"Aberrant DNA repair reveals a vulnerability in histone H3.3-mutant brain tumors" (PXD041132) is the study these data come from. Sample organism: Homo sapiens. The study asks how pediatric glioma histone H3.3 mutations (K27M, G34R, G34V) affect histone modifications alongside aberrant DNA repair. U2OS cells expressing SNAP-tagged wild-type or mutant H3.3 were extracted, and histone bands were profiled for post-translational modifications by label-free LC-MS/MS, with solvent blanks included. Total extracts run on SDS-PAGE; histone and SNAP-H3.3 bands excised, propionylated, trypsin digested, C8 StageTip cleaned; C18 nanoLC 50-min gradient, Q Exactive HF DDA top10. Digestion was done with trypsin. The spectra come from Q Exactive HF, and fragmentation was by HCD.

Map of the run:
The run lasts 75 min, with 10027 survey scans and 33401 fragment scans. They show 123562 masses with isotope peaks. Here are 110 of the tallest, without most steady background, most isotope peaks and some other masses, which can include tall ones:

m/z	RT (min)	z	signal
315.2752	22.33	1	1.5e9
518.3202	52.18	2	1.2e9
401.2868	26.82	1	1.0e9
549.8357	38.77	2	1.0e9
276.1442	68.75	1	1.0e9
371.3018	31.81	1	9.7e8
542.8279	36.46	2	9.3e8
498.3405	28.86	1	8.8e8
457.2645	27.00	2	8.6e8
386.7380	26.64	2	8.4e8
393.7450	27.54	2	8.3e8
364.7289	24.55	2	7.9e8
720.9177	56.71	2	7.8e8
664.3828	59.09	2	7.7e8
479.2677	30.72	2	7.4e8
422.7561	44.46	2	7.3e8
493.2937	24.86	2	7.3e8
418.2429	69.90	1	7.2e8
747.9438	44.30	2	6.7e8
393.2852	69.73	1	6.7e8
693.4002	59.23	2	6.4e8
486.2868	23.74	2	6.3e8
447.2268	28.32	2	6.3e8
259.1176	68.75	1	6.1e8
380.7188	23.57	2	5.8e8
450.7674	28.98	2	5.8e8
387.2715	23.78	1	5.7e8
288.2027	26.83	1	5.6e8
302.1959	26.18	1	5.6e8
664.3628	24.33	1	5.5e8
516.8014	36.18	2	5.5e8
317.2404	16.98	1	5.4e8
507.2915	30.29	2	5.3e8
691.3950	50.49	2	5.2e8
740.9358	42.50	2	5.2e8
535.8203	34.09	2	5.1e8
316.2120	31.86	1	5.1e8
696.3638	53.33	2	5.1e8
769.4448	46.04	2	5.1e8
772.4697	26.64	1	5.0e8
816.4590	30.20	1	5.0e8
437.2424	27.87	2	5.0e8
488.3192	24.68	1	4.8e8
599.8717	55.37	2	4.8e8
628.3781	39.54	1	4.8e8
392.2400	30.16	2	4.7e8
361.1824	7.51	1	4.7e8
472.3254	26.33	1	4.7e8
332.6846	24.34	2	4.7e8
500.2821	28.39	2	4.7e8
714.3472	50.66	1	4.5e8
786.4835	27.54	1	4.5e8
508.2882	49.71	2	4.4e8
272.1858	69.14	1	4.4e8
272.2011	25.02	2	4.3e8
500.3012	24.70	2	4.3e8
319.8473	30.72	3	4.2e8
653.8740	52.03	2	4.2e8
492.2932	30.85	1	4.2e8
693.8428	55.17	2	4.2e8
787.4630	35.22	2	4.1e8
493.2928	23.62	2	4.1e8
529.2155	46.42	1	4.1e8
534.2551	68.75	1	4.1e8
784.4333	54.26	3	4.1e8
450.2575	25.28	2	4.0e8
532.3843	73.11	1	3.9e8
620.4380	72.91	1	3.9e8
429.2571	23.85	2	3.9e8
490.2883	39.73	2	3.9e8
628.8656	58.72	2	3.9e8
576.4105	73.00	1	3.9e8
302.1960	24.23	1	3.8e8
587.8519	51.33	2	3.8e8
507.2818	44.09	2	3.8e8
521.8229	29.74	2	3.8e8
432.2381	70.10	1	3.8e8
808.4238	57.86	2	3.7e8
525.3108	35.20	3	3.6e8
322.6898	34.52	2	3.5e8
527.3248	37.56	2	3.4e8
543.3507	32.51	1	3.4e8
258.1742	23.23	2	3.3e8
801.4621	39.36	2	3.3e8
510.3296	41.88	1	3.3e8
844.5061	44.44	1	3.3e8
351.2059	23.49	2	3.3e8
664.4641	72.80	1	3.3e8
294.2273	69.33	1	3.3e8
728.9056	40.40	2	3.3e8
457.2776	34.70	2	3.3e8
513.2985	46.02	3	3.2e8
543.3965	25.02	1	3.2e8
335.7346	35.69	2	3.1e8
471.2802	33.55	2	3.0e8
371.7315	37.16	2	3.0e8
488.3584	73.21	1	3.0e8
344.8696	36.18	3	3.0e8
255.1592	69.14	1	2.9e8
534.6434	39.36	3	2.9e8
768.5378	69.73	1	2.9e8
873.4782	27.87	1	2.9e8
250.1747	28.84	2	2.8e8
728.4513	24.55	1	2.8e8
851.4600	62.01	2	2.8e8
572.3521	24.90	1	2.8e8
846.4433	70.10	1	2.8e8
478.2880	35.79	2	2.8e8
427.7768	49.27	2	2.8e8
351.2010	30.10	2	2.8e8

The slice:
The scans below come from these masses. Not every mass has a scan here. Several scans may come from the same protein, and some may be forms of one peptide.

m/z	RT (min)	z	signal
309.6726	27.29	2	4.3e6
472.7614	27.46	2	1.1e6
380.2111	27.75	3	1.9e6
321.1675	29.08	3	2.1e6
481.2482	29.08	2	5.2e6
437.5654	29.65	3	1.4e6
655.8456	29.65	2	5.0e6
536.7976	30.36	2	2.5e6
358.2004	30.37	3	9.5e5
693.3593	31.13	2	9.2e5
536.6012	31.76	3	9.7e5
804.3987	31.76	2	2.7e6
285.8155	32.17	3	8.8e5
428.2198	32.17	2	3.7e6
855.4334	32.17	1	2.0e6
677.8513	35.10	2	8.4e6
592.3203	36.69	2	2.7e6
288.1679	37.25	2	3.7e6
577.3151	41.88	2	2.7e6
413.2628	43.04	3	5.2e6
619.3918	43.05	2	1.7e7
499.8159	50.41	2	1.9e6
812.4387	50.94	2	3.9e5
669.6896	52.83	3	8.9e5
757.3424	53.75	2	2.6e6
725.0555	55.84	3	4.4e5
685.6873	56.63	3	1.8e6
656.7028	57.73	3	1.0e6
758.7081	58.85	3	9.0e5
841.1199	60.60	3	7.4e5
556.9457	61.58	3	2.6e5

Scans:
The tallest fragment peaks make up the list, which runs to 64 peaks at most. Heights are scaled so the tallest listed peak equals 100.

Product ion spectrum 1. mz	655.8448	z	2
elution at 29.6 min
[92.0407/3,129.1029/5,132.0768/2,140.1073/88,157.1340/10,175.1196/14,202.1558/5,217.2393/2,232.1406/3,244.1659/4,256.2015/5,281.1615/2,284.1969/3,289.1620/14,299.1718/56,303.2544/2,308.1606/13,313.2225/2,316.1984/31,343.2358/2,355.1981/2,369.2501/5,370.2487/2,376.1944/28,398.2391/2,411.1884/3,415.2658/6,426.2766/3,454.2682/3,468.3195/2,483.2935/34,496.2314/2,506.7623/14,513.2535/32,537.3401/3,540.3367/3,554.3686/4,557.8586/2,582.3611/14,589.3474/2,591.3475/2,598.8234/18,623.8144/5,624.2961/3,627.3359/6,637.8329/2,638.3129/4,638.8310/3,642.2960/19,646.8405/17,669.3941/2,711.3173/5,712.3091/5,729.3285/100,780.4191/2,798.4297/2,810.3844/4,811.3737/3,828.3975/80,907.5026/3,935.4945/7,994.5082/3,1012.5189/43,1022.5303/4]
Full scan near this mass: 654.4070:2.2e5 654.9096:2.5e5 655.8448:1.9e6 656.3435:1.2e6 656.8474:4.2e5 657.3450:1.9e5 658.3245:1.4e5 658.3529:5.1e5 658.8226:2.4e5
Rank 1: GGK[Propionyl]K[Propionyl]VSEHSGGR
Est. probability: 0.90
Source protein: Thioredoxin domain-containing protein 5 (TXNDC5, Q8NBS9)
Labelled peaks: y1 (175.1196) | y2 (232.1406) | y3 (289.1620) | y4 (376.1944) | y5 (513.2535) | y6 (642.2960) | y7 (729.3285) | y8 (828.3975) | y9 (1012.5189) | y9++ (506.7623) | y10++ (598.8234) | y11++ (627.3359) | b3 (299.1718) | b4 (483.2935) | b5 (582.3611) | b6 (669.3941) | b7 (798.4297) | b8 (935.4945) | b9 (1022.5303) | y5-NH3 (496.2314) | y7-H2O (711.3173) | y8-H2O (810.3844) | y8-NH3 (811.3737) | y9-H2O (994.5082) | b3-H2O (281.1615) | b7-H2O (780.4191) | a5 (554.3686) | a8 (907.5026) | precursor-H2O++ (646.8405) | int(K[Propionyl]V-CO) (256.2015) | int(K[Propionyl]V) (284.1969) | int(K[Propionyl]K[Propionyl]) (369.2501) | int(K[Propionyl]K[Propionyl]V) (468.3195)

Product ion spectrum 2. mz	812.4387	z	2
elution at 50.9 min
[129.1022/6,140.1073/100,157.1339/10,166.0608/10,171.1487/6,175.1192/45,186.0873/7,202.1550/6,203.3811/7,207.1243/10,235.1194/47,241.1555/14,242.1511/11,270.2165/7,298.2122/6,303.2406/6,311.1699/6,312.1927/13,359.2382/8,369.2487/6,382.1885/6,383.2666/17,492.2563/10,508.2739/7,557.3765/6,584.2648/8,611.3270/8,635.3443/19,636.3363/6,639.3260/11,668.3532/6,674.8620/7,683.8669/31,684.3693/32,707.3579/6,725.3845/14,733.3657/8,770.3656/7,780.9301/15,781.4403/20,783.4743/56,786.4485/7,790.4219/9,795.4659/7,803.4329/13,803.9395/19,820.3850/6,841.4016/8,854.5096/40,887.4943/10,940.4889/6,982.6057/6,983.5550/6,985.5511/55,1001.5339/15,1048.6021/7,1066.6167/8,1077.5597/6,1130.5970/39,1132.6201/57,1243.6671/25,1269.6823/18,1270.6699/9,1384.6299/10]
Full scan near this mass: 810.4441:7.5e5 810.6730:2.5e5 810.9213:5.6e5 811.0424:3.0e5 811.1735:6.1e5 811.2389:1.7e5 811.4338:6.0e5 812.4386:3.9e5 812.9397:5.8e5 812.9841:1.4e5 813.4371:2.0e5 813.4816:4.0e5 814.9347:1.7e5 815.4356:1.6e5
Rank 1: VGTPHFMAPEVVK[Propionyl]R
Est. probability: 0.90
Source protein: Peripheral plasma membrane protein CASK (CASK, O14936)
Labelled peaks: y1 (175.1192) | y2 (359.2382) | y4 (557.3765) | y6 (783.4743) | y7 (854.5096) | y8 (985.5511) | y9 (1132.6201) | y10 (1269.6823) | y10++ (635.3443) | y11++ (683.8669) | b5 (492.2563) | b6 (639.3260) | b7 (770.3656) | b8 (841.4016) | b13++ (725.3845) | y11-H2O++ (674.8620) | a2 (129.1022) | a6 (611.3270) | precursor-H2O++ (803.4329) | int(PH-CO) (207.1243) | int(PH) (235.1194) | int(PHF) (382.1885) | int(VVK[Propionyl]) (383.2666) | int(PHFMA) (584.2648) | y11++ iso1 (684.3693) | precursor-H2O++ iso1 (803.9395)

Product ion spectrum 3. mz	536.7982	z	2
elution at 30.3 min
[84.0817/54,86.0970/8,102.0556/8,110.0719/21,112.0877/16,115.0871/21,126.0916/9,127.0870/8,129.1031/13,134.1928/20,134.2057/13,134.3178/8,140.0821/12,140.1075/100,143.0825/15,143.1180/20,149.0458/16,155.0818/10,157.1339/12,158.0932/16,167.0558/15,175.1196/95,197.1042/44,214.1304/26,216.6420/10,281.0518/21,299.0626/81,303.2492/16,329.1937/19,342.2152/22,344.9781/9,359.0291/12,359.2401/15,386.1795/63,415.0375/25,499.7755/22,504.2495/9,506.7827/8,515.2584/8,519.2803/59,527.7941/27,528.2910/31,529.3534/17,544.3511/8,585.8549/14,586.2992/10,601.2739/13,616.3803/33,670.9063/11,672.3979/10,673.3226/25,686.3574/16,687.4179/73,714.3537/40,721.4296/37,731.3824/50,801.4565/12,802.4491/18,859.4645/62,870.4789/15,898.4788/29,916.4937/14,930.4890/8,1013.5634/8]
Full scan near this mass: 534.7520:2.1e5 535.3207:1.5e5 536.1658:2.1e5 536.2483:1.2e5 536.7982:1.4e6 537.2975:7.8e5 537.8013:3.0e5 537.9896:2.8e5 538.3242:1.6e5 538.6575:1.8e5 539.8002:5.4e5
Rank 1: GRGDASGLK[Propionyl]R
Est. probability: 0.90
Source protein: Mitochondrial import receptor subunit TOM70 (TOMM70, O94826)
Labelled peaks: y1 (175.1196) | y2 (359.2401) | y4 (529.3534) | y5 (616.3803) | y6 (687.4179) | y7 (802.4491) | y8 (859.4645) | b2 (214.1304) | b4 (386.1795) | b7 (601.2739) | b8 (714.3537) | b9 (898.4788) | y1-NH3 (158.0932) | y2-NH3 (342.2152) | y9-NH3++ (499.7755) | b2-NH3 (197.1042) | a8 (686.3574) | a9 (870.4789) | precursor-H2O++ (527.7941) | precursor-NH3++ (528.2910) | imm. L/I (86.0970) | imm. R-NH3 (112.0877)

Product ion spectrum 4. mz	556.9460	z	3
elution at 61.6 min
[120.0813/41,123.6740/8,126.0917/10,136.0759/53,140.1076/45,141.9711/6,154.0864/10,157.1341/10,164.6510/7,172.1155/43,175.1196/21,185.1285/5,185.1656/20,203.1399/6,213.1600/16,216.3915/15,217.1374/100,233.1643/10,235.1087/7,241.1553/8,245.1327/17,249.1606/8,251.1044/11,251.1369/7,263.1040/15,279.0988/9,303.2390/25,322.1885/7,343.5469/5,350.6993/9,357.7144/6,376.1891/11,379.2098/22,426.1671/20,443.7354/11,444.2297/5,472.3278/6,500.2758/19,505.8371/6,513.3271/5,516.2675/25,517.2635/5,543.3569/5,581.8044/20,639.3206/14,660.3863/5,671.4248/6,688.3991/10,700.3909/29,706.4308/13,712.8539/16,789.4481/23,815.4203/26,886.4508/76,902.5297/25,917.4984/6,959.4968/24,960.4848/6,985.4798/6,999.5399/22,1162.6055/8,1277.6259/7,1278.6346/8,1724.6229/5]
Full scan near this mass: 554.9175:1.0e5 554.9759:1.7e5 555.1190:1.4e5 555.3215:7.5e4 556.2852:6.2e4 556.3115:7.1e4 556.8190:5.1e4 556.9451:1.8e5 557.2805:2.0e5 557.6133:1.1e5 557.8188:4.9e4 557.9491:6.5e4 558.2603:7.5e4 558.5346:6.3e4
Rank 1: MLFDYLADK[Propionyl]HGFR
Est. probability: 0.90
Source protein: Eukaryotic translation initiation factor 3 subunit E (EIF3E, P60228)
Labelled peaks: y1 (175.1196) | y2 (322.1885) | y3 (379.2098) | y4 (516.2675) | y5 (700.3909) | y5++ (350.6993) | y6 (815.4203) | y7 (886.4508) | y7++ (443.7354) | y8 (999.5399) | y8++ (500.2758) | y9 (1162.6055) | y9++ (581.8044) | y10 (1277.6259) | y10++ (639.3206) | y11++ (712.8539) | b2 (245.1327) | a2 (217.1374) | int(LA-CO) (157.1341) | int(LA) (185.1285) | int(FD-CO) (235.1087) | int(DY-CO) (251.1044) | int(FD) (263.1040) | int(DY) (279.0988) | int(LFD) (376.1891) | int(FDY) (426.1671) | imm. F (120.0813) | imm. Y (136.0759) | y10 iso1 (1278.6346)

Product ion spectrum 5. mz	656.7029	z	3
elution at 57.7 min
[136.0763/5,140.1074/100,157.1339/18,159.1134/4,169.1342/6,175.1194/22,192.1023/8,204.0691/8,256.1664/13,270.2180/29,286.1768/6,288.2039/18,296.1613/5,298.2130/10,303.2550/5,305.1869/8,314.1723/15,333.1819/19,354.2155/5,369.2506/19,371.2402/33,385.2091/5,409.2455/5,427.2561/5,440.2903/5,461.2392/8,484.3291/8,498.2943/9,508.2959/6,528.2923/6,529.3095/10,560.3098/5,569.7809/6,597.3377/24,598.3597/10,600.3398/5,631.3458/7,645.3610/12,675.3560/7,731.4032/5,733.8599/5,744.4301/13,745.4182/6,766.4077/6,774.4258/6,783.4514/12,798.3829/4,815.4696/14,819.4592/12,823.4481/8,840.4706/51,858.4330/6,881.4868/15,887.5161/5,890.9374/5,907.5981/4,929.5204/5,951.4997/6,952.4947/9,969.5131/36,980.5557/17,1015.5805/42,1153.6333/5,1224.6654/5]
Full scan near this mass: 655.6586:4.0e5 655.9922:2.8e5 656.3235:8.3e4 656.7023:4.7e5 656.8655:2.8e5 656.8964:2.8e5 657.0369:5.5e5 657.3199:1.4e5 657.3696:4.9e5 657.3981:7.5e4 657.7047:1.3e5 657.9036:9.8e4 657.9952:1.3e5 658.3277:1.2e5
Rank 1: ALK[Propionyl]EFVAK[Propionyl]EGQGNLPVR
Est. probability: 0.85
Competing matches: none of these - 0.15
Source protein: NEDD8-activating enzyme E1 regulatory subunit (NAE1, Q13564)
Labelled peaks: y1 (175.1194) | y3 (371.2402) | y4 (484.3291) | y7 (783.4514) | y8 (840.4706) | y9 (969.5131) | y10 (1153.6333) | y11 (1224.6654) | b3 (369.2506) | b4 (498.2943) | b5 (645.3610) | b6 (744.4301) | b7 (815.4696) | y3-NH3 (354.2155) | y8-NH3 (823.4481) | y9-H2O (951.4997) | y9-NH3 (952.4947) | a2 (157.1339) | int(AK[Propionyl]E) (385.2091) | int(LK[Propionyl]E-H2O) (409.2455) | int(LK[Propionyl]E) (427.2561) | int(K[Propionyl]EF) (461.2392) | int(K[Propionyl]EFV) (560.3098)

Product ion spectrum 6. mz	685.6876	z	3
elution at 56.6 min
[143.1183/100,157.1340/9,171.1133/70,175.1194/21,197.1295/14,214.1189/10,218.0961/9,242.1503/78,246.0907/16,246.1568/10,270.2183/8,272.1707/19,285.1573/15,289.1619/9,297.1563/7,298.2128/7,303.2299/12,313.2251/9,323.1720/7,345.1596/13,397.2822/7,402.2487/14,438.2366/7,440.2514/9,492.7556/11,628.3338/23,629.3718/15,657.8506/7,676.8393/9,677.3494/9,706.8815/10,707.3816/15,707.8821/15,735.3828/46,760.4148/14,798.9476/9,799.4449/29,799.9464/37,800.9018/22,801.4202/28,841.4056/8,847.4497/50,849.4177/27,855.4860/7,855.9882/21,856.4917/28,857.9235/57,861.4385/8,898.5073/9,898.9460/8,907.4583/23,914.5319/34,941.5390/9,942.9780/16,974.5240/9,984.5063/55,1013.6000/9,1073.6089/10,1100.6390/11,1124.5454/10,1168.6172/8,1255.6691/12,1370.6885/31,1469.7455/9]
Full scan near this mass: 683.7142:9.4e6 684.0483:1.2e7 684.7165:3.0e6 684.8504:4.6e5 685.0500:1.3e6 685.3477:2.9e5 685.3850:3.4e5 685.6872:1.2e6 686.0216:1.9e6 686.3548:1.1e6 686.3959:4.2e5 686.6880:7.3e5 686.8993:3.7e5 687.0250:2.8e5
Rank 1: GLAVNMVDSK[Propionyl]HSMNILNR
Est. probability: 0.90
Source protein: ATP-dependent RNA helicase DDX19A (DDX19A, Q9NUU7) (or a close relative)
Labelled peaks: y1 (175.1194) | y2 (289.1619) | y3 (402.2487) | y5 (629.3718) | y6 (760.4148) | y7 (847.4497) | y8 (984.5063) | y8++ (492.7556) | y9 (1168.6172) | y10 (1255.6691) | y10++ (628.3338) | y11 (1370.6885) | y12 (1469.7455) | y12++ (735.3828) | y13++ (800.9018) | y14++ (857.9235) | y15++ (907.4583) | y16++ (942.9780) | b2 (171.1133) | b3 (242.1503) | y11-H2O++ (676.8393) | y14-NH3++ (849.4177) | y15-NH3++ (898.9460) | b5-NH3 (438.2366) | a2 (143.1183) | int(VN) (214.1189) | int(NM-CO) (218.0961) | int(NM) (246.0907) | int(AVN) (285.1573) | int(VNM) (345.1596)

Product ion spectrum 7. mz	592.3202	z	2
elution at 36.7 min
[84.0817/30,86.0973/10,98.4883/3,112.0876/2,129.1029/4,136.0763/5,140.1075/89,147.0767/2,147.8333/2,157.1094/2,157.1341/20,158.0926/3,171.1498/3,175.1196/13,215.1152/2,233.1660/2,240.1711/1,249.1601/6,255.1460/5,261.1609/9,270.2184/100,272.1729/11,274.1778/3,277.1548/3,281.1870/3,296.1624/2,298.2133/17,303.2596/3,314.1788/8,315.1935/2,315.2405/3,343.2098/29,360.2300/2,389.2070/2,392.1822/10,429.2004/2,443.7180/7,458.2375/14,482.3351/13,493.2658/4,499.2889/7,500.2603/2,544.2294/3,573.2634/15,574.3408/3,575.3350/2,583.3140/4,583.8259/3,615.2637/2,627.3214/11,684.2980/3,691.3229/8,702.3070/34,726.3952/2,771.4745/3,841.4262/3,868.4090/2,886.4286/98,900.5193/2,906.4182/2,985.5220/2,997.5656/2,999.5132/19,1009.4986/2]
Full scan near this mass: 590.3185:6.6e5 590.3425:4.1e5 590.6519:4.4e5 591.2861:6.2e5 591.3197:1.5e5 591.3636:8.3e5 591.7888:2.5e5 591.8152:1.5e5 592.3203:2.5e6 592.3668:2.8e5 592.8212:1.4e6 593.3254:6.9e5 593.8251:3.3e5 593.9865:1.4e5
Rank 1: K[Propionyl]IK[Propionyl]EDDAPR
Est. probability: 0.85
Competing matches: none of these - 0.15
Source protein: Transcriptional repressor protein YY1 (YY1, P25490)
Labelled peaks: y1 (175.1196) | y2 (272.1729) | y3 (343.2098) | y4 (458.2375) | y5 (573.2634) | y6 (702.3070) | y7 (886.4286) | y7++ (443.7180) | y8 (999.5132) | y8++ (500.2603) | b2 (298.2133) | b3 (482.3351) | b6 (841.4262) | y1-H2O (157.1094) | y1-NH3 (158.0926) | y2-NH3 (255.1460) | y6-H2O (684.2980) | b2-NH3 (281.1870) | a1 (157.1341) | a2 (270.2184) | precursor-H2O++ (583.3140) | int(K[Propionyl]ED) (429.2004) | int(K[Propionyl]EDD) (544.2294) | imm. L/I (86.0973) | imm. R-NH3 (112.0876)

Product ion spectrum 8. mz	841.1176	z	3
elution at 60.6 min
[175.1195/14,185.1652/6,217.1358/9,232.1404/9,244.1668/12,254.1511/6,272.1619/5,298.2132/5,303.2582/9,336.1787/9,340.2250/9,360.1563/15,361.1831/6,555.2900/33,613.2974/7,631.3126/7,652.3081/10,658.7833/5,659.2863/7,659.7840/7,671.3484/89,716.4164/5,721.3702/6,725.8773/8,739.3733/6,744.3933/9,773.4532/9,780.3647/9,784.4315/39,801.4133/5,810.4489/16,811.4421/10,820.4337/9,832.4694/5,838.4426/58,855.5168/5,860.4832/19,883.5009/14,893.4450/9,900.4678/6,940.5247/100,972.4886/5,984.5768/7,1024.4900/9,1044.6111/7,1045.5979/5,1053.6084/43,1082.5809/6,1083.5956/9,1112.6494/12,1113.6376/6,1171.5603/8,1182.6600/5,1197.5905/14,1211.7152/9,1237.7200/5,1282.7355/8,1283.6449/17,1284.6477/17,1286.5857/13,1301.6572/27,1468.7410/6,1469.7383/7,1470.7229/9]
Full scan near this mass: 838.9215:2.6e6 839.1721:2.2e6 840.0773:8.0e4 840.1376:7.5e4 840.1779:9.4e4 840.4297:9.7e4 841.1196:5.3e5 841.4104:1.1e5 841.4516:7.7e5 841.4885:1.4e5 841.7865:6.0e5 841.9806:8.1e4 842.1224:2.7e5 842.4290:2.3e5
Rank 1: SRPVDPSVPFDSK[Propionyl]LGVIPNVEGR
Est. probability: 0.90
Source protein: NADPH:adrenodoxin oxidoreductase, mitochondrial (FDXR, P22570)
Labelled peaks: y1 (175.1195) | y2 (232.1404) | y3 (361.1831) | y6 (671.3484) | y6++ (336.1787) | y7 (784.4315) | y8 (883.5009) | y9 (940.5247) | y10 (1053.6084) | y11 (1237.7200) | b5 (555.2900) | b7 (739.3733) | b8 (838.4426) | b11 (1197.5905) | b13 (1468.7410) | b7-H2O (721.3702) | b8-H2O (820.4337) | b13-H2O++ (725.8773) | a8 (810.4489) | int(SK[Propionyl]-CO) (244.1668) | int(SK[Propionyl]-H2O) (254.1511) | int(SK[Propionyl]) (272.1619) | int(K[Propionyl]L) (298.2132) | int(PFD) (360.1563) | int(PFDSK[Propionyl]) (631.3126) | int(PFDSK[Propionyl]L) (744.3933) | b13 iso1 (1469.7383)

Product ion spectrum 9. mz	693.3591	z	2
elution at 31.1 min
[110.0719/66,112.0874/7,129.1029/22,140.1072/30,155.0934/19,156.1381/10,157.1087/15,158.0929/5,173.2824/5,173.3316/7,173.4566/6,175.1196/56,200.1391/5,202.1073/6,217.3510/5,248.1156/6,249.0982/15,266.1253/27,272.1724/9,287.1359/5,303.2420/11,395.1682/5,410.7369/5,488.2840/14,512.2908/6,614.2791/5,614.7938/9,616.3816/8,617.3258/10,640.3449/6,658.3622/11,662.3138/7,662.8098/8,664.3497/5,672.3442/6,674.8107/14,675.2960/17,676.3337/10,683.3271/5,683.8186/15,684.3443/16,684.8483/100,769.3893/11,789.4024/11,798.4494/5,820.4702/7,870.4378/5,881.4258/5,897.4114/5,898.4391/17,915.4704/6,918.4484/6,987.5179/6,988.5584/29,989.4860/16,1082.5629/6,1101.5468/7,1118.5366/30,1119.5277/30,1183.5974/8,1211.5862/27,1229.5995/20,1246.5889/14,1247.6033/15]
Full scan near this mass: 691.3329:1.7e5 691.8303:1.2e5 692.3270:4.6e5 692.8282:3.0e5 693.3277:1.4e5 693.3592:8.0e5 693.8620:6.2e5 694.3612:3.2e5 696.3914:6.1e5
Rank 1: RQNLQEEK[Propionyl]ER
Est. probability: 0.90
Source protein: FAS-associated factor 2 (FAF2, Q96CS3)
Labelled peaks: y1 (175.1196) | y3 (488.2840) | y4 (617.3258) | y7 (987.5179) | y8 (1101.5468) | y9 (1229.5995) | b4 (512.2908) | b5 (640.3449) | b6 (769.3893) | b7 (898.4391) | b8 (1082.5629) | b9 (1211.5862) | y1-H2O (157.1087) | y1-NH3 (158.0929) | y2-NH3 (287.1359) | b7-NH3 (881.4258) | a7 (870.4378) | a9 (1183.5974) | precursor-H2O++ (684.3443) | precursor-NH3++ (684.8483) | imm. R-NH3 (112.0874)

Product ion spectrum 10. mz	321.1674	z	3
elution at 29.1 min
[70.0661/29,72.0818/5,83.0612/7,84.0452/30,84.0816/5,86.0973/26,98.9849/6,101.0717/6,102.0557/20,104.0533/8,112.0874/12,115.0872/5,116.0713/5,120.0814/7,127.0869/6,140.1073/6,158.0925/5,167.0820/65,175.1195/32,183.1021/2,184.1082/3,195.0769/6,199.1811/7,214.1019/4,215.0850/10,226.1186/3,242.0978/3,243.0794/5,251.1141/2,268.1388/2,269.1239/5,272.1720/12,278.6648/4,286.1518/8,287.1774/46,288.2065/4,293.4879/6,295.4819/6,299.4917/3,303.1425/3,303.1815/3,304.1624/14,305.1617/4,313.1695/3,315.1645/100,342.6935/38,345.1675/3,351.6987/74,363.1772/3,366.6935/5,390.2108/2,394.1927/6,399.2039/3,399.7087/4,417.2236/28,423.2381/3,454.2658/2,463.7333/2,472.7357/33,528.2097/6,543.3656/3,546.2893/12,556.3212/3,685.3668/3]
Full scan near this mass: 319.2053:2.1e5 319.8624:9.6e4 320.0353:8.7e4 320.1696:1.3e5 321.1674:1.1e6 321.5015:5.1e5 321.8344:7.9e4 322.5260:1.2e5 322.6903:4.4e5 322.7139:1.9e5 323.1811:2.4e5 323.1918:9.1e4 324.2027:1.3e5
Rank 1: QMERLER
Est. probability: 0.98
Source protein: Eukaryotic translation initiation factor 2 subunit 1 (EIF2S1, P05198)
Labelled peaks: y1 (175.1195) | y2 (304.1624) | y4++ (287.1774) | y5++ (351.6987) | y6++ (417.2236) | b6++ (394.1927) | y1-NH3 (158.0925) | y2-H2O (286.1518) | y4-NH3 (556.3212) | y4-NH3++ (278.6648) | y5-NH3 (685.3668) | y5-H2O++ (342.6935) | b2-H2O (242.0978) | b2-NH3 (243.0794) | a1 (101.0717) | precursor-H2O+++ (315.1645) | imm. E-H2O (84.0452) | imm. L/I (86.0973) | imm. E (102.0557) | imm. M (104.0533) | imm. R-NH3 (112.0874)

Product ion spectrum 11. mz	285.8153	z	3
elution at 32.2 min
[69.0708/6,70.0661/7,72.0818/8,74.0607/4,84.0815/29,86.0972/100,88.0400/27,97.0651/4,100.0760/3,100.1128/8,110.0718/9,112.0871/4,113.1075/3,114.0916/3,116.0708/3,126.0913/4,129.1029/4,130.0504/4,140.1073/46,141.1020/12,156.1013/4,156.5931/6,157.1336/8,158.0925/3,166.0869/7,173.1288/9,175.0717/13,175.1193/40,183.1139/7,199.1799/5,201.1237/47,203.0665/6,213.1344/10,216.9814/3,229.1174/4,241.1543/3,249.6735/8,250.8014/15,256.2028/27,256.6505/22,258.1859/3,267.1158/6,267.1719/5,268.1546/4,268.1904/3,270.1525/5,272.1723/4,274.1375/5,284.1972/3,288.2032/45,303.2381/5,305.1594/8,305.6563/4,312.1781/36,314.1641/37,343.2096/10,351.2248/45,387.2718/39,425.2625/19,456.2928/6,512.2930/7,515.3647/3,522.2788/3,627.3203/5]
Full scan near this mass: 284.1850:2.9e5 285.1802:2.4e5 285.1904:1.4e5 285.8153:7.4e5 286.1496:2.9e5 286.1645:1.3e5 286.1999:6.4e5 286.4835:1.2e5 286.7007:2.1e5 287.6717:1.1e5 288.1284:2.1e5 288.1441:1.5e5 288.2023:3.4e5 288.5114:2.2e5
Rank 1: DLDSLHR
Est. probability: 0.98
Source protein: Thioredoxin domain-containing protein 5 (TXNDC5, Q8NBS9)
Labelled peaks: y1 (175.1193) | y2 (312.1781) | y2++ (156.5931) | y3 (425.2625) | y3++ (213.1344) | y4 (512.2930) | y4++ (256.6505) | y5 (627.3203) | y5++ (314.1641) | b2 (229.1174) | y1-NH3 (158.0925) | y5-H2O++ (305.1594) | a1 (88.0400) | a2 (201.1237) | int(DS-CO) (175.0717) | int(DS) (203.0665) | imm. L/I (86.0972) | imm. H (110.0718) | imm. R-NH3 (112.0871)

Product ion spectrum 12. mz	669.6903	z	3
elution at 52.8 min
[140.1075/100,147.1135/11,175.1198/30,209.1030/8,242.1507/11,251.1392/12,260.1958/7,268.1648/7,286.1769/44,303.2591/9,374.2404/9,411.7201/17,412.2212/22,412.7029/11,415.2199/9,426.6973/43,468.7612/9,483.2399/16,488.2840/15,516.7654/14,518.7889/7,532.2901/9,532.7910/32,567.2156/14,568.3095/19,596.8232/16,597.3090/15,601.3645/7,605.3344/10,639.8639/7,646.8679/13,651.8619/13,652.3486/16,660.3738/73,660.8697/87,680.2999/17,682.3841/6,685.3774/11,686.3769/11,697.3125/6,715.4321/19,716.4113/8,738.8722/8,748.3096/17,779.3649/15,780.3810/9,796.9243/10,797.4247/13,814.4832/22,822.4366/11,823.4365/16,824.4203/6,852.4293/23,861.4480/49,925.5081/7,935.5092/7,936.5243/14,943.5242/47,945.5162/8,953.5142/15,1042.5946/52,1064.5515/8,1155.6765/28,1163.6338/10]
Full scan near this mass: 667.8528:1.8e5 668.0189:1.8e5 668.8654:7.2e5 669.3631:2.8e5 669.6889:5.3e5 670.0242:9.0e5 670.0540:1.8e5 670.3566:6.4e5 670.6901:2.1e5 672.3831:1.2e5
Rank 1: TK[Propionyl]ENDAHLVEVNLNNIK
Est. probability: 0.90
Source protein: Tropomodulin-3 (TMOD3, Q9NYL9)
Labelled peaks: y1 (147.1135) | y2 (260.1958) | y3 (374.2404) | y4 (488.2840) | y5 (601.3645) | y7 (814.4832) | y8 (943.5242) | y9 (1042.5946) | y10 (1155.6765) | y11++ (646.8679) | y12++ (682.3841) | y14++ (796.9243) | y15++ (861.4480) | y16++ (953.5142) | b2 (286.1769) | b3 (415.2199) | b7++ (426.6973) | b8++ (483.2399) | y8-H2O (925.5081) | b2-H2O (268.1648) | b6-H2O (697.3125) | y14++ iso1 (797.4247)

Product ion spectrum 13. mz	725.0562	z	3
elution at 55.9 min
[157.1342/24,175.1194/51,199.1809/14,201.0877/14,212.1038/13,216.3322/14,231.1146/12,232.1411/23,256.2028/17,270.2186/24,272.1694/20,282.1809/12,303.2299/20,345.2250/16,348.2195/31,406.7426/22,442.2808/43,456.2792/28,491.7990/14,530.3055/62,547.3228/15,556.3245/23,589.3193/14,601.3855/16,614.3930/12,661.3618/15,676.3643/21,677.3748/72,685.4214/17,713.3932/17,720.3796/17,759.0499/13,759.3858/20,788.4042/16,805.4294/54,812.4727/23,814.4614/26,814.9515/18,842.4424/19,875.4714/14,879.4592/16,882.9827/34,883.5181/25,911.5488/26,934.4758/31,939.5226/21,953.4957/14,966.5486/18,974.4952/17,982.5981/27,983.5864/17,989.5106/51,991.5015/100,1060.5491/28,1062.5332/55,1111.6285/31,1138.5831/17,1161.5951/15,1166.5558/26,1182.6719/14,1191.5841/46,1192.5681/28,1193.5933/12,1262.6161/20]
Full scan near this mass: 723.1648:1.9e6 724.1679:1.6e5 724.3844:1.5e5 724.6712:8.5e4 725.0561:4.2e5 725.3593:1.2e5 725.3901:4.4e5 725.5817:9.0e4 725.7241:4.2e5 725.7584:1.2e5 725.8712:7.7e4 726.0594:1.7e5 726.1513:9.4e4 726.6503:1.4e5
Rank 1: FLRK[Propionyl]PNVAEAGEQFGQLGR
Est. probability: 0.90
Source protein: 40-kDa huntingtin-associated protein (F8A1, P23610)
Labelled peaks: y1 (175.1194) | y2 (232.1411) | y3 (345.2250) | y5 (530.3055) | y6 (677.3748) | y7 (805.4294) | y8 (934.4758) | y9 (991.5015) | y10 (1062.5332) | y11 (1191.5841) | y12 (1262.6161) | b4 (601.3855) | b6 (812.4727) | b6++ (406.7426) | b7 (911.5488) | b7++ (456.2792) | b8 (982.5981) | b8++ (491.7990) | b9 (1111.6285) | b9++ (556.3245) | b10 (1182.6719) | y7-NH3 (788.4042) | b12-NH3++ (676.3643) | b15-NH3++ (842.4424) | int(AE) (201.0877) | int(PN) (212.1038) | int(K[Propionyl]P) (282.1809)

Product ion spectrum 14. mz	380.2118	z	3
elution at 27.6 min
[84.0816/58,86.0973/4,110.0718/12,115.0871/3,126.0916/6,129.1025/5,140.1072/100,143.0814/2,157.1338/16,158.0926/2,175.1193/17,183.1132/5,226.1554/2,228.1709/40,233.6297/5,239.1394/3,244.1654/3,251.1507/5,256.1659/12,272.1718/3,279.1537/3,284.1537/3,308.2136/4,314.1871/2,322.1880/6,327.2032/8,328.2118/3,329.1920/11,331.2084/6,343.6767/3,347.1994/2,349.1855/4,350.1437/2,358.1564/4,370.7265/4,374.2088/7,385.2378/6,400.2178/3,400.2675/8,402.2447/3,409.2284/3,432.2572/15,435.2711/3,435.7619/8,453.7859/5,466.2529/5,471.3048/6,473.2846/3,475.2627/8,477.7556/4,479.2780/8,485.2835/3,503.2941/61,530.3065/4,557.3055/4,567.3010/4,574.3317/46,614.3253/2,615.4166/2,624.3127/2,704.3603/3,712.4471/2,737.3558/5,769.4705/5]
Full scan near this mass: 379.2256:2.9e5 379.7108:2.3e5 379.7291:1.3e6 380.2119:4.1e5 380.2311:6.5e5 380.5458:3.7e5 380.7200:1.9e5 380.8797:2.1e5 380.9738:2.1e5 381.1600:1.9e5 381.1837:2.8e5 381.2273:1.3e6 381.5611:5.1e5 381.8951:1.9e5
Rank 1: K[Propionyl]HLHTHGPR
Est. probability: 0.85
Competing matches: none of these - 0.15
Source protein: Transcriptional repressor protein YY1 (YY1, P25490)
Labelled peaks: y1 (175.1193) | y2 (272.1718) | y3 (329.1920) | y4 (466.2529) | y4++ (233.6297) | y5 (567.3010) | y5++ (284.1537) | y6 (704.3603) | y7++ (409.2284) | y8++ (477.7556) | b2 (322.1880) | b3 (435.2711) | y1-NH3 (158.0926) | y6-H2O++ (343.6767) | y7-H2O++ (400.2178) | a1 (157.1338) | precursor-H2O+++ (374.2088) | imm. L/I (86.0973) | imm. H (110.0718)

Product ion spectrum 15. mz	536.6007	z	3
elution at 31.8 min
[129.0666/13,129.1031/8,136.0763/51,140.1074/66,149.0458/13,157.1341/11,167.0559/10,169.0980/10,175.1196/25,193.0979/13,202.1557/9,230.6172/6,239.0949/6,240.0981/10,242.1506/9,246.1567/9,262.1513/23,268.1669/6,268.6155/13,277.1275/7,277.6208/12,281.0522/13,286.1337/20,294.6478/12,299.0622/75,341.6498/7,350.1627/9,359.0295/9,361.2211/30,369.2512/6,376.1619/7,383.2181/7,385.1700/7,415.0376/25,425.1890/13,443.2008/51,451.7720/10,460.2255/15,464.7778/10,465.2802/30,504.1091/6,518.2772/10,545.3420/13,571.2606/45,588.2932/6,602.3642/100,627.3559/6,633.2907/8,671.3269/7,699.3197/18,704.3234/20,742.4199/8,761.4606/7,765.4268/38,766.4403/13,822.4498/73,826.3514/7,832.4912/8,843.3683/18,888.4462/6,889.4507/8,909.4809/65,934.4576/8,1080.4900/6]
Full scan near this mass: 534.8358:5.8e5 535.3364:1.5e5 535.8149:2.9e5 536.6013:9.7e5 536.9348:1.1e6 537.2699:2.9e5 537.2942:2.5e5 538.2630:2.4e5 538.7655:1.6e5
Rank 1: GRGGDQQSGYGK[Propionyl]VSR
Est. probability: 0.90
Source protein: a variant or close relative of Heterogeneous nuclear ribonucleoprotein D0 (HNRNPD, Q14103)
Labelled peaks: y1 (175.1196) | y2 (262.1513) | y3 (361.2211) | y4 (545.3420) | y5 (602.3642) | y6 (765.4268) | y6++ (383.2181) | y7 (822.4498) | y8 (909.4809) | b5 (443.2008) | b6 (571.2606) | b6++ (286.1337) | b7 (699.3197) | b7++ (350.1627) | b9 (843.3683) | b5-H2O (425.1890) | b6-H2O++ (277.1275) | b6-NH3++ (277.6208) | b7-NH3++ (341.6498) | b8-NH3++ (385.1700) | b9-NH3 (826.3514) | a7 (671.3269) | int(GK[Propionyl]) (242.1506) | imm. Y (136.0763)

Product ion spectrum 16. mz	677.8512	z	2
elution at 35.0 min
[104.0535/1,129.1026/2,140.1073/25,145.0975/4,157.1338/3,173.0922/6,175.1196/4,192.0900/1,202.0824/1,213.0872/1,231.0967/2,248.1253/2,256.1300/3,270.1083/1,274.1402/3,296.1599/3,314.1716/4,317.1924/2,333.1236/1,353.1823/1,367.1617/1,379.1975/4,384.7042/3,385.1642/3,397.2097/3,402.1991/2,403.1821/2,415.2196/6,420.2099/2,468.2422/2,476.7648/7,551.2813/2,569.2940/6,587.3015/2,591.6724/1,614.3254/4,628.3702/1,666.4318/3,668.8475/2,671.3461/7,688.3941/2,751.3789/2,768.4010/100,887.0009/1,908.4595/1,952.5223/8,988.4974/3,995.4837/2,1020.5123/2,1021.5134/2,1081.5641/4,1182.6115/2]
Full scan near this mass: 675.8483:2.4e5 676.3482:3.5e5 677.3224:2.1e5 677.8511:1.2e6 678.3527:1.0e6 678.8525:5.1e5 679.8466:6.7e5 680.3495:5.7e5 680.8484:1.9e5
Rank 1: TATEK[Propionyl]PGPAEAAR
Est. probability: 0.90
Source protein: NADPH:adrenodoxin oxidoreductase, mitochondrial (FDXR, P22570)
Labelled peaks: y1 (175.1196) | y3 (317.1924) | y6 (614.3254) | y7 (671.3461) | y8 (768.4010) | y8++ (384.7042) | y9 (952.5223) | y9++ (476.7648) | y10 (1081.5641) | y11 (1182.6115) | b2 (173.0922) | b3 (274.1402) | b4 (403.1821) | b5 (587.3015) | y8-NH3 (751.3789) | b3-H2O (256.1300) | b5-H2O (569.2940) | a2 (145.0975) | precursor-H2O++ (668.8475) | int(TE-H2O) (213.0872) | int(TE) (231.0967) | int(EK[Propionyl]-H2O) (296.1599) | int(EK[Propionyl]) (314.1716) | int(TEK[Propionyl]-H2O) (397.2097) | int(TEK[Propionyl]) (415.2196) | int(EK[Propionyl]PG) (468.2422)

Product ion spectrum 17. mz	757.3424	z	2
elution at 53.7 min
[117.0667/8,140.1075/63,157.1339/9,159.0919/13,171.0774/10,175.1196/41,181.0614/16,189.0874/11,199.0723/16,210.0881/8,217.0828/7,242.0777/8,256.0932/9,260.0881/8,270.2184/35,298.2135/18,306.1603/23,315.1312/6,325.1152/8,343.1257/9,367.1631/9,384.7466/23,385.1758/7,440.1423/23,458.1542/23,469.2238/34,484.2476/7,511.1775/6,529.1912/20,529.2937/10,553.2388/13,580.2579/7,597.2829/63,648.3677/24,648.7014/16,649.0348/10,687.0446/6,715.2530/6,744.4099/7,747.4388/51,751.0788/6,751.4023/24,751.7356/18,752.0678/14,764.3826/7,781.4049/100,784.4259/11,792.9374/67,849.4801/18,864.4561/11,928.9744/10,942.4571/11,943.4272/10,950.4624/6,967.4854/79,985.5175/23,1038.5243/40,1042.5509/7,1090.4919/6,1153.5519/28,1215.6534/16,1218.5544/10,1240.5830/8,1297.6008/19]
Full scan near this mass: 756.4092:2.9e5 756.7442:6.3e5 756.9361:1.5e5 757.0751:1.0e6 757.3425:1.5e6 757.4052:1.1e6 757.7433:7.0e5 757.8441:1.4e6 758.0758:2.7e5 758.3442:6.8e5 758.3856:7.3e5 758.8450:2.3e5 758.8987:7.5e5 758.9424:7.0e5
Rank 1: ESGSDAWK[Propionyl]QYMR
Est. probability: 0.90
Source protein: Alpha-aminoadipic semialdehyde dehydrogenase (ALDH7A1, P49419)
Labelled peaks: y1 (175.1196) | y2 (306.1603) | y3 (469.2238) | y4 (597.2829) | y5 (781.4049) | y6 (967.4854) | y6++ (484.2476) | y7 (1038.5243) | y8 (1153.5519) | y9 (1240.5830) | y10 (1297.6008) | b2 (217.0828) | y4-NH3 (580.2579) | y5-NH3 (764.3826) | y6-NH3 (950.4624) | b2-H2O (199.0723) | b3-H2O (256.0932) | b4-H2O (343.1257) | b5-H2O (458.1542) | b6-H2O (529.1912) | a2 (189.0874) | int(GSD-H2O) (242.0777) | int(GSD) (260.0881) | imm. W (159.0919)

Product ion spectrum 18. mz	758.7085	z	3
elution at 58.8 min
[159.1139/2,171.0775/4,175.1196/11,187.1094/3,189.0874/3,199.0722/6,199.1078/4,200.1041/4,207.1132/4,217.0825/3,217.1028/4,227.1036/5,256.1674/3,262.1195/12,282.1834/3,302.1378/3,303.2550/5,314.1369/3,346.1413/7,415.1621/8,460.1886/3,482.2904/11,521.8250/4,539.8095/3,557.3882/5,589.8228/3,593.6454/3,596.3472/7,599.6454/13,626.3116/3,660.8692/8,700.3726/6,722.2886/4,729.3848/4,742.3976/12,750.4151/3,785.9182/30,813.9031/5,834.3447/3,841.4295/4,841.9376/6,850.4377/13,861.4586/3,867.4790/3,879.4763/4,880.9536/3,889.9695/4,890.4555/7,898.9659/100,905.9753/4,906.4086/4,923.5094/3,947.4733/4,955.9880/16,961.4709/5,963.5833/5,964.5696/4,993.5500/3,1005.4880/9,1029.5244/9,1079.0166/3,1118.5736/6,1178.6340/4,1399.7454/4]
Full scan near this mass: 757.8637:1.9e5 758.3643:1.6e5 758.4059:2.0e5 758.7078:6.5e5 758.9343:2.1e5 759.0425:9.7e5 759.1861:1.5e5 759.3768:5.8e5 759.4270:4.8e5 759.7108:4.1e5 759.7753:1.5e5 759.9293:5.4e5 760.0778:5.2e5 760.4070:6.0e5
Rank 1: ESFNPESYELDK[Propionyl]SFRLTR
Est. probability: 0.85
Competing matches: none of these - 0.15
Source protein: Selenide, water dikinase 1 (SEPHS1, P49903)
Labelled peaks: y1 (175.1196) | y7 (963.5833) | y7++ (482.2904) | y8++ (539.8095) | y9++ (596.3472) | y10++ (660.8692) | y11++ (742.3976) | y12++ (785.9182) | y13++ (850.4377) | y14++ (898.9659) | y15++ (955.9880) | y16++ (1029.5244) | b2 (217.0825) | y13-H2O++ (841.4295) | y14-H2O++ (889.9695) | y14-NH3++ (890.4555) | y15-NH3++ (947.4733) | b2-H2O (199.0722) | b3-H2O (346.1413) | b4-H2O (460.1886) | a2 (189.0874) | int(PE-CO) (199.1078) | int(PE) (227.1036) | int(FN) (262.1195) | int(PES) (314.1369) | y13-H2O++ iso1 (841.9376)

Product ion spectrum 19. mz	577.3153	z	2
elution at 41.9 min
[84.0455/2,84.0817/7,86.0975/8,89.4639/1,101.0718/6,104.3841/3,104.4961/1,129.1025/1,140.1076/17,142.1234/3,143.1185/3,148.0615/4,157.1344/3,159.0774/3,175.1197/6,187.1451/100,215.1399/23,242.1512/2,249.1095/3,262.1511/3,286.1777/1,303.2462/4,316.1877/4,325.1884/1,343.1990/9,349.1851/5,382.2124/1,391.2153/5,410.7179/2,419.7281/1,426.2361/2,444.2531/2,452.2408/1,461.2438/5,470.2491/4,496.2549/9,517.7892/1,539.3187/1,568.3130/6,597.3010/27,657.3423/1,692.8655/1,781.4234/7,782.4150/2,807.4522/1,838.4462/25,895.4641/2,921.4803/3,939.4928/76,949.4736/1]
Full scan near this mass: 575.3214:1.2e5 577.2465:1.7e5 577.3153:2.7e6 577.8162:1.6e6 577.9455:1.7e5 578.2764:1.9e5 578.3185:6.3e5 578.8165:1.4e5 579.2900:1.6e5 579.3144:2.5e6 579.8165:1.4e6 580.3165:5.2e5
Rank 1: TITGK[Propionyl]TFSSR
Est. probability: 0.90
Source protein: Actin-related protein 2/3 complex subunit 2 (ARPC2, O15144)
Labelled peaks: y1 (175.1197) | y2 (262.1511) | y3 (349.1851) | y4 (496.2549) | y5 (597.3010) | y6 (781.4234) | y6++ (391.2153) | y7 (838.4462) | y7++ (419.7281) | y8 (939.4928) | y8++ (470.2491) | b2 (215.1399) | b3 (316.1877) | y6-H2O++ (382.2124) | y7-H2O++ (410.7179) | y8-H2O (921.4803) | y8-H2O++ (461.2438) | y9-H2O++ (517.7892) | b5-H2O (539.3187) | a2 (187.1451) | precursor-H2O++ (568.3130) | int(TG) (159.0774) | int(GK[Propionyl]) (242.1512) | int(K[Propionyl]T) (286.1777) | int(TGK[Propionyl]-H2O) (325.1884) | int(TGK[Propionyl]) (343.1990) | imm. L/I (86.0975)

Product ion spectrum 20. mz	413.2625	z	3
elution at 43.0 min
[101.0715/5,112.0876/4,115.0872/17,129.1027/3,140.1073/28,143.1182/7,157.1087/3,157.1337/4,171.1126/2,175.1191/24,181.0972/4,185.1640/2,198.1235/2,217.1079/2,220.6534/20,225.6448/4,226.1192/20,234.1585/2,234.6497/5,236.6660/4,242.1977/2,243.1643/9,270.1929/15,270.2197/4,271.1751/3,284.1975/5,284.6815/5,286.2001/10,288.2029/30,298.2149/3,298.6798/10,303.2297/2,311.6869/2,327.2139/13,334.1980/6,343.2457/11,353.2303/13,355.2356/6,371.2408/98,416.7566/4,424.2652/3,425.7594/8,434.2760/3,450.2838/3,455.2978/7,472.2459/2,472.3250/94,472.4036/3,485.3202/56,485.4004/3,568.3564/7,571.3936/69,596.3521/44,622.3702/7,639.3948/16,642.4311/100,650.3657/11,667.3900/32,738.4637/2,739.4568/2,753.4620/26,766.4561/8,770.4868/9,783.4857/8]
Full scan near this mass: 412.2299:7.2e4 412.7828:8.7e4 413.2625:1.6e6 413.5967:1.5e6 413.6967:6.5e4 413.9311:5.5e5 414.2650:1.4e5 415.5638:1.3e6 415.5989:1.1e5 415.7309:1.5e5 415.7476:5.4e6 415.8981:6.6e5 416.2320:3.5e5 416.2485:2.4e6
Rank 1: RLTPQAVK[Propionyl]IR
Est. probability: 0.90
Source protein: Eukaryotic translation initiation factor 2 subunit 1 (EIF2S1, P05198)
Labelled peaks: y1 (175.1191) | y2 (288.2029) | y3 (472.3250) | y3++ (236.6660) | y4 (571.3936) | y4++ (286.2001) | y5 (642.4311) | y6 (770.4868) | y7++ (434.2760) | b2 (270.1929) | b3 (371.2408) | b4++ (234.6497) | b5 (596.3521) | b5++ (298.6798) | b6 (667.3900) | b6++ (334.1980) | b7 (766.4561) | y1-H2O (157.1087) | y2-NH3 (271.1751) | y3-NH3 (455.2978) | y6-NH3 (753.4620) | y7-NH3++ (425.7594) | b3-H2O (353.2303) | b4-H2O (450.2838) | b4-H2O++ (225.6448) | b6-NH3 (650.3657) | a2 (242.1977) | a3 (343.2457) | a5 (568.3564) | a6 (639.3948) | a7 (738.4637) | int(AV-CO) (143.1182) | int(AV) (171.1126) | int(PQ-CO) (198.1235) | int(PQ) (226.1192) | int(K[Propionyl]I-CO) (270.2197) | int(VK[Propionyl]) (284.1975) | int(K[Propionyl]I) (298.2149) | int(AVK[Propionyl]) (355.2356) | imm. Q (101.0715) | imm. R-NH3 (112.0876)

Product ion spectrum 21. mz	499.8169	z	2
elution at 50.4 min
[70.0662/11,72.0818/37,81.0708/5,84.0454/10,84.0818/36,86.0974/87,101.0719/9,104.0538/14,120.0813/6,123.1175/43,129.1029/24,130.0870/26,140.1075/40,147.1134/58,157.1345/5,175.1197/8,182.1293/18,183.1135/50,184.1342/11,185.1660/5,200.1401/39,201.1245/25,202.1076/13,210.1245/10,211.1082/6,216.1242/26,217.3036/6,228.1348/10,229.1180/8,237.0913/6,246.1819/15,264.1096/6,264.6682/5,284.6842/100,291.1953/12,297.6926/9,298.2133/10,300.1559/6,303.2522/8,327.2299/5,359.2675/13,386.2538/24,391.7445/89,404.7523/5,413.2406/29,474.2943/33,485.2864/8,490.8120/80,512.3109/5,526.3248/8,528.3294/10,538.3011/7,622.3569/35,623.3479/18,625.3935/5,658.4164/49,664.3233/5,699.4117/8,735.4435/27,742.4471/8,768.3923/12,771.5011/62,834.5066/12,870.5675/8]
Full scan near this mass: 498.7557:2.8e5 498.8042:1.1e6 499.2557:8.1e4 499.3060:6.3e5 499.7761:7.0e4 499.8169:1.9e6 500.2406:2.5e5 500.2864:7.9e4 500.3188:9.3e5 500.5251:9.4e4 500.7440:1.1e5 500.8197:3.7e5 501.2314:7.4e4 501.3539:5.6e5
Rank 1: QVLK[Propionyl]DLVK
Est. probability: 0.90
Source protein: Eukaryotic translation initiation factor 3 subunit E (EIF3E, P60228)
Labelled peaks: y1 (147.1134) | y2 (246.1819) | y3 (359.2675) | y4 (474.2943) | y5 (658.4164) | y6 (771.5011) | y6++ (386.2538) | y7 (870.5675) | b2 (228.1348) | y1-H2O (129.1029) | y1-NH3 (130.0870) | b2-H2O (210.1245) | b2-NH3 (211.1082) | b5-H2O (622.3569) | b5-NH3 (623.3479) | b6-H2O (735.4435) | b7-H2O (834.5066) | a1 (101.0719) | a2 (200.1401) | precursor-H2O++ (490.8120) | int(DL-CO) (201.1245) | int(DL) (229.1180) | int(LK[Propionyl]) (298.2133) | int(K[Propionyl]D) (300.1559) | int(LK[Propionyl]D) (413.2406) | int(VLK[Propionyl]D) (512.3109) | int(LK[Propionyl]DL) (526.3248) | imm. V (72.0818) | imm. Q-NH3 (84.0454) | imm. K-NH3 (84.0818) | imm. L/I (86.0974)

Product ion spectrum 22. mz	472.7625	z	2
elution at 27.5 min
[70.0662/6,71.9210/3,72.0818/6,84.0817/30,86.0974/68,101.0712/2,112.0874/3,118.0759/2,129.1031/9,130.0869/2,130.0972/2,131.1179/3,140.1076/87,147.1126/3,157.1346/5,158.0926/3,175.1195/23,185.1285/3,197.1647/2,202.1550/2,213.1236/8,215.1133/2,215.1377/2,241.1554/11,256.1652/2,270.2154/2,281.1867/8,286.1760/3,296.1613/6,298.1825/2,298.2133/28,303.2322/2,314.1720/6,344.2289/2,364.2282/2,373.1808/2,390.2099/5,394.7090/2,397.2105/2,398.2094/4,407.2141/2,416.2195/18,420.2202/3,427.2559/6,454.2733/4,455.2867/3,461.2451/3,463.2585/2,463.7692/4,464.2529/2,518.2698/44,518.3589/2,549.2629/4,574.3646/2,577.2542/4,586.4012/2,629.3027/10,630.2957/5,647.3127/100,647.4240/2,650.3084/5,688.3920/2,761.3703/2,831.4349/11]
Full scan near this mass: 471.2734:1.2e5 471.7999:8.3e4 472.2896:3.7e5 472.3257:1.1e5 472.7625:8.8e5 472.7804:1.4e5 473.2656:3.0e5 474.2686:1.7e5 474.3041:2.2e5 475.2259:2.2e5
Rank 1: LK[Propionyl]EGASQR
Est. probability: 0.90
Source protein: Probable ATP-dependent RNA helicase DDX20 (DDX20, Q9UHI6)
Labelled peaks: y1 (175.1195) | y3 (390.2099) | y4 (461.2451) | y5 (518.2698) | y6 (647.3127) | y7 (831.4349) | y7++ (416.2195) | b2 (298.2133) | b3 (427.2559) | y1-NH3 (158.0926) | y3-NH3 (373.1808) | y6-H2O (629.3027) | y7-H2O++ (407.2141) | b2-NH3 (281.1867) | a2 (270.2154) | precursor-NH3++ (464.2529) | int(K[Propionyl]E-CO) (286.1760) | int(K[Propionyl]E-H2O) (296.1613) | int(K[Propionyl]E) (314.1720) | imm. L/I (86.0974) | imm. Q (101.0712) | imm. R-NH3 (112.0874)

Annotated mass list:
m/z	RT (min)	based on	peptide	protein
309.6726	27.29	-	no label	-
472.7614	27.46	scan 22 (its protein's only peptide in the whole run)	LK[Propionyl]EGASQR	DDX20 (rests on one peptide)
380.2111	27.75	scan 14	K[Propionyl]HLHTHGPR	YY1
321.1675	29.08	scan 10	QMERLER	EIF2S1
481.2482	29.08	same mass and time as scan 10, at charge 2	QMERLER	EIF2S1
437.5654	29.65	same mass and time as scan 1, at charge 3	GGK[Propionyl]K[Propionyl]VSEHSGGR	TXNDC5
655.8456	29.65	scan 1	GGK[Propionyl]K[Propionyl]VSEHSGGR	TXNDC5
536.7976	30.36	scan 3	GRGDASGLK[Propionyl]R	TOMM70
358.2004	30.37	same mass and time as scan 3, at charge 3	GRGDASGLK[Propionyl]R	TOMM70
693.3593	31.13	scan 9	RQNLQEEK[Propionyl]ER	FAF2
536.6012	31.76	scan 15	GRGGDQQSGYGK[Propionyl]VSR	a variant or close relative of HNRNPD
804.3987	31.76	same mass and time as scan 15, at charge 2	GRGGDQQSGYGK[Propionyl]VSR	a variant or close relative of HNRNPD
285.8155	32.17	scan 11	DLDSLHR	TXNDC5
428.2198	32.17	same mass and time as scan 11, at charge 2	DLDSLHR	TXNDC5
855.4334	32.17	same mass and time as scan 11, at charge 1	DLDSLHR	TXNDC5
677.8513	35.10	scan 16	TATEK[Propionyl]PGPAEAAR	FDXR
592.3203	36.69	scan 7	K[Propionyl]IK[Propionyl]EDDAPR	YY1
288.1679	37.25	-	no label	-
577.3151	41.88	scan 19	TITGK[Propionyl]TFSSR	ARPC2
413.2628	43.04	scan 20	RLTPQAVK[Propionyl]IR	EIF2S1
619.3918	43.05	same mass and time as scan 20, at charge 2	RLTPQAVK[Propionyl]IR	EIF2S1
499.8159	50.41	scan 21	QVLK[Propionyl]DLVK	EIF3E
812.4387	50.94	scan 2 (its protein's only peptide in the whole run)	VGTPHFMAPEVVK[Propionyl]R	CASK (rests on one peptide)
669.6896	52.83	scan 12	TK[Propionyl]ENDAHLVEVNLNNIK	TMOD3
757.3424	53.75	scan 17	ESGSDAWK[Propionyl]QYMR	ALDH7A1
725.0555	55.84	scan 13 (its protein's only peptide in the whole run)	FLRK[Propionyl]PNVAEAGEQFGQLGR	F8A1 (rests on one peptide)
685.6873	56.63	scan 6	GLAVNMVDSK[Propionyl]HSMNILNR	DDX19A (or a close relative)
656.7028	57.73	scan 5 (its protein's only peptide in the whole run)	ALK[Propionyl]EFVAK[Propionyl]EGQGNLPVR	NAE1 (rests on one peptide)
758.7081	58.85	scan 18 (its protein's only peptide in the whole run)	ESFNPESYELDK[Propionyl]SFRLTR	SEPHS1 (rests on one peptide)
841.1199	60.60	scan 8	SRPVDPSVPFDSK[Propionyl]LGVIPNVEGR	FDXR
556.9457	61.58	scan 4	MLFDYLADK[Propionyl]HGFR	EIF3E

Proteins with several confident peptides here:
- Scans 1 and 11: 2 peptides of Thioredoxin domain-containing protein 5 (TXNDC5, Q8NBS9). These scans cover residues 404-422 of its 432 residues.
- Scans 4 and 21: 2 peptides of Eukaryotic translation initiation factor 3 subunit E (EIF3E, P60228). These scans cover residues 112-124 and 272-279 of its 445 residues.
- Scans 7 and 14: 2 peptides of Transcriptional repressor protein YY1 (YY1, P25490). These scans cover residues 286-294 and 315-323 of its 414 residues.
- Scans 8 and 16: 2 peptides of NADPH:adrenodoxin oxidoreductase, mitochondrial (FDXR, P22570). These scans cover residues 283-295 and 364-386 of its 491 residues.
- Scans 10 and 20: 2 peptides of Eukaryotic translation initiation factor 2 subunit 1 (EIF2S1, P05198). These scans cover residues 183-192 and 289-295 of its 315 residues.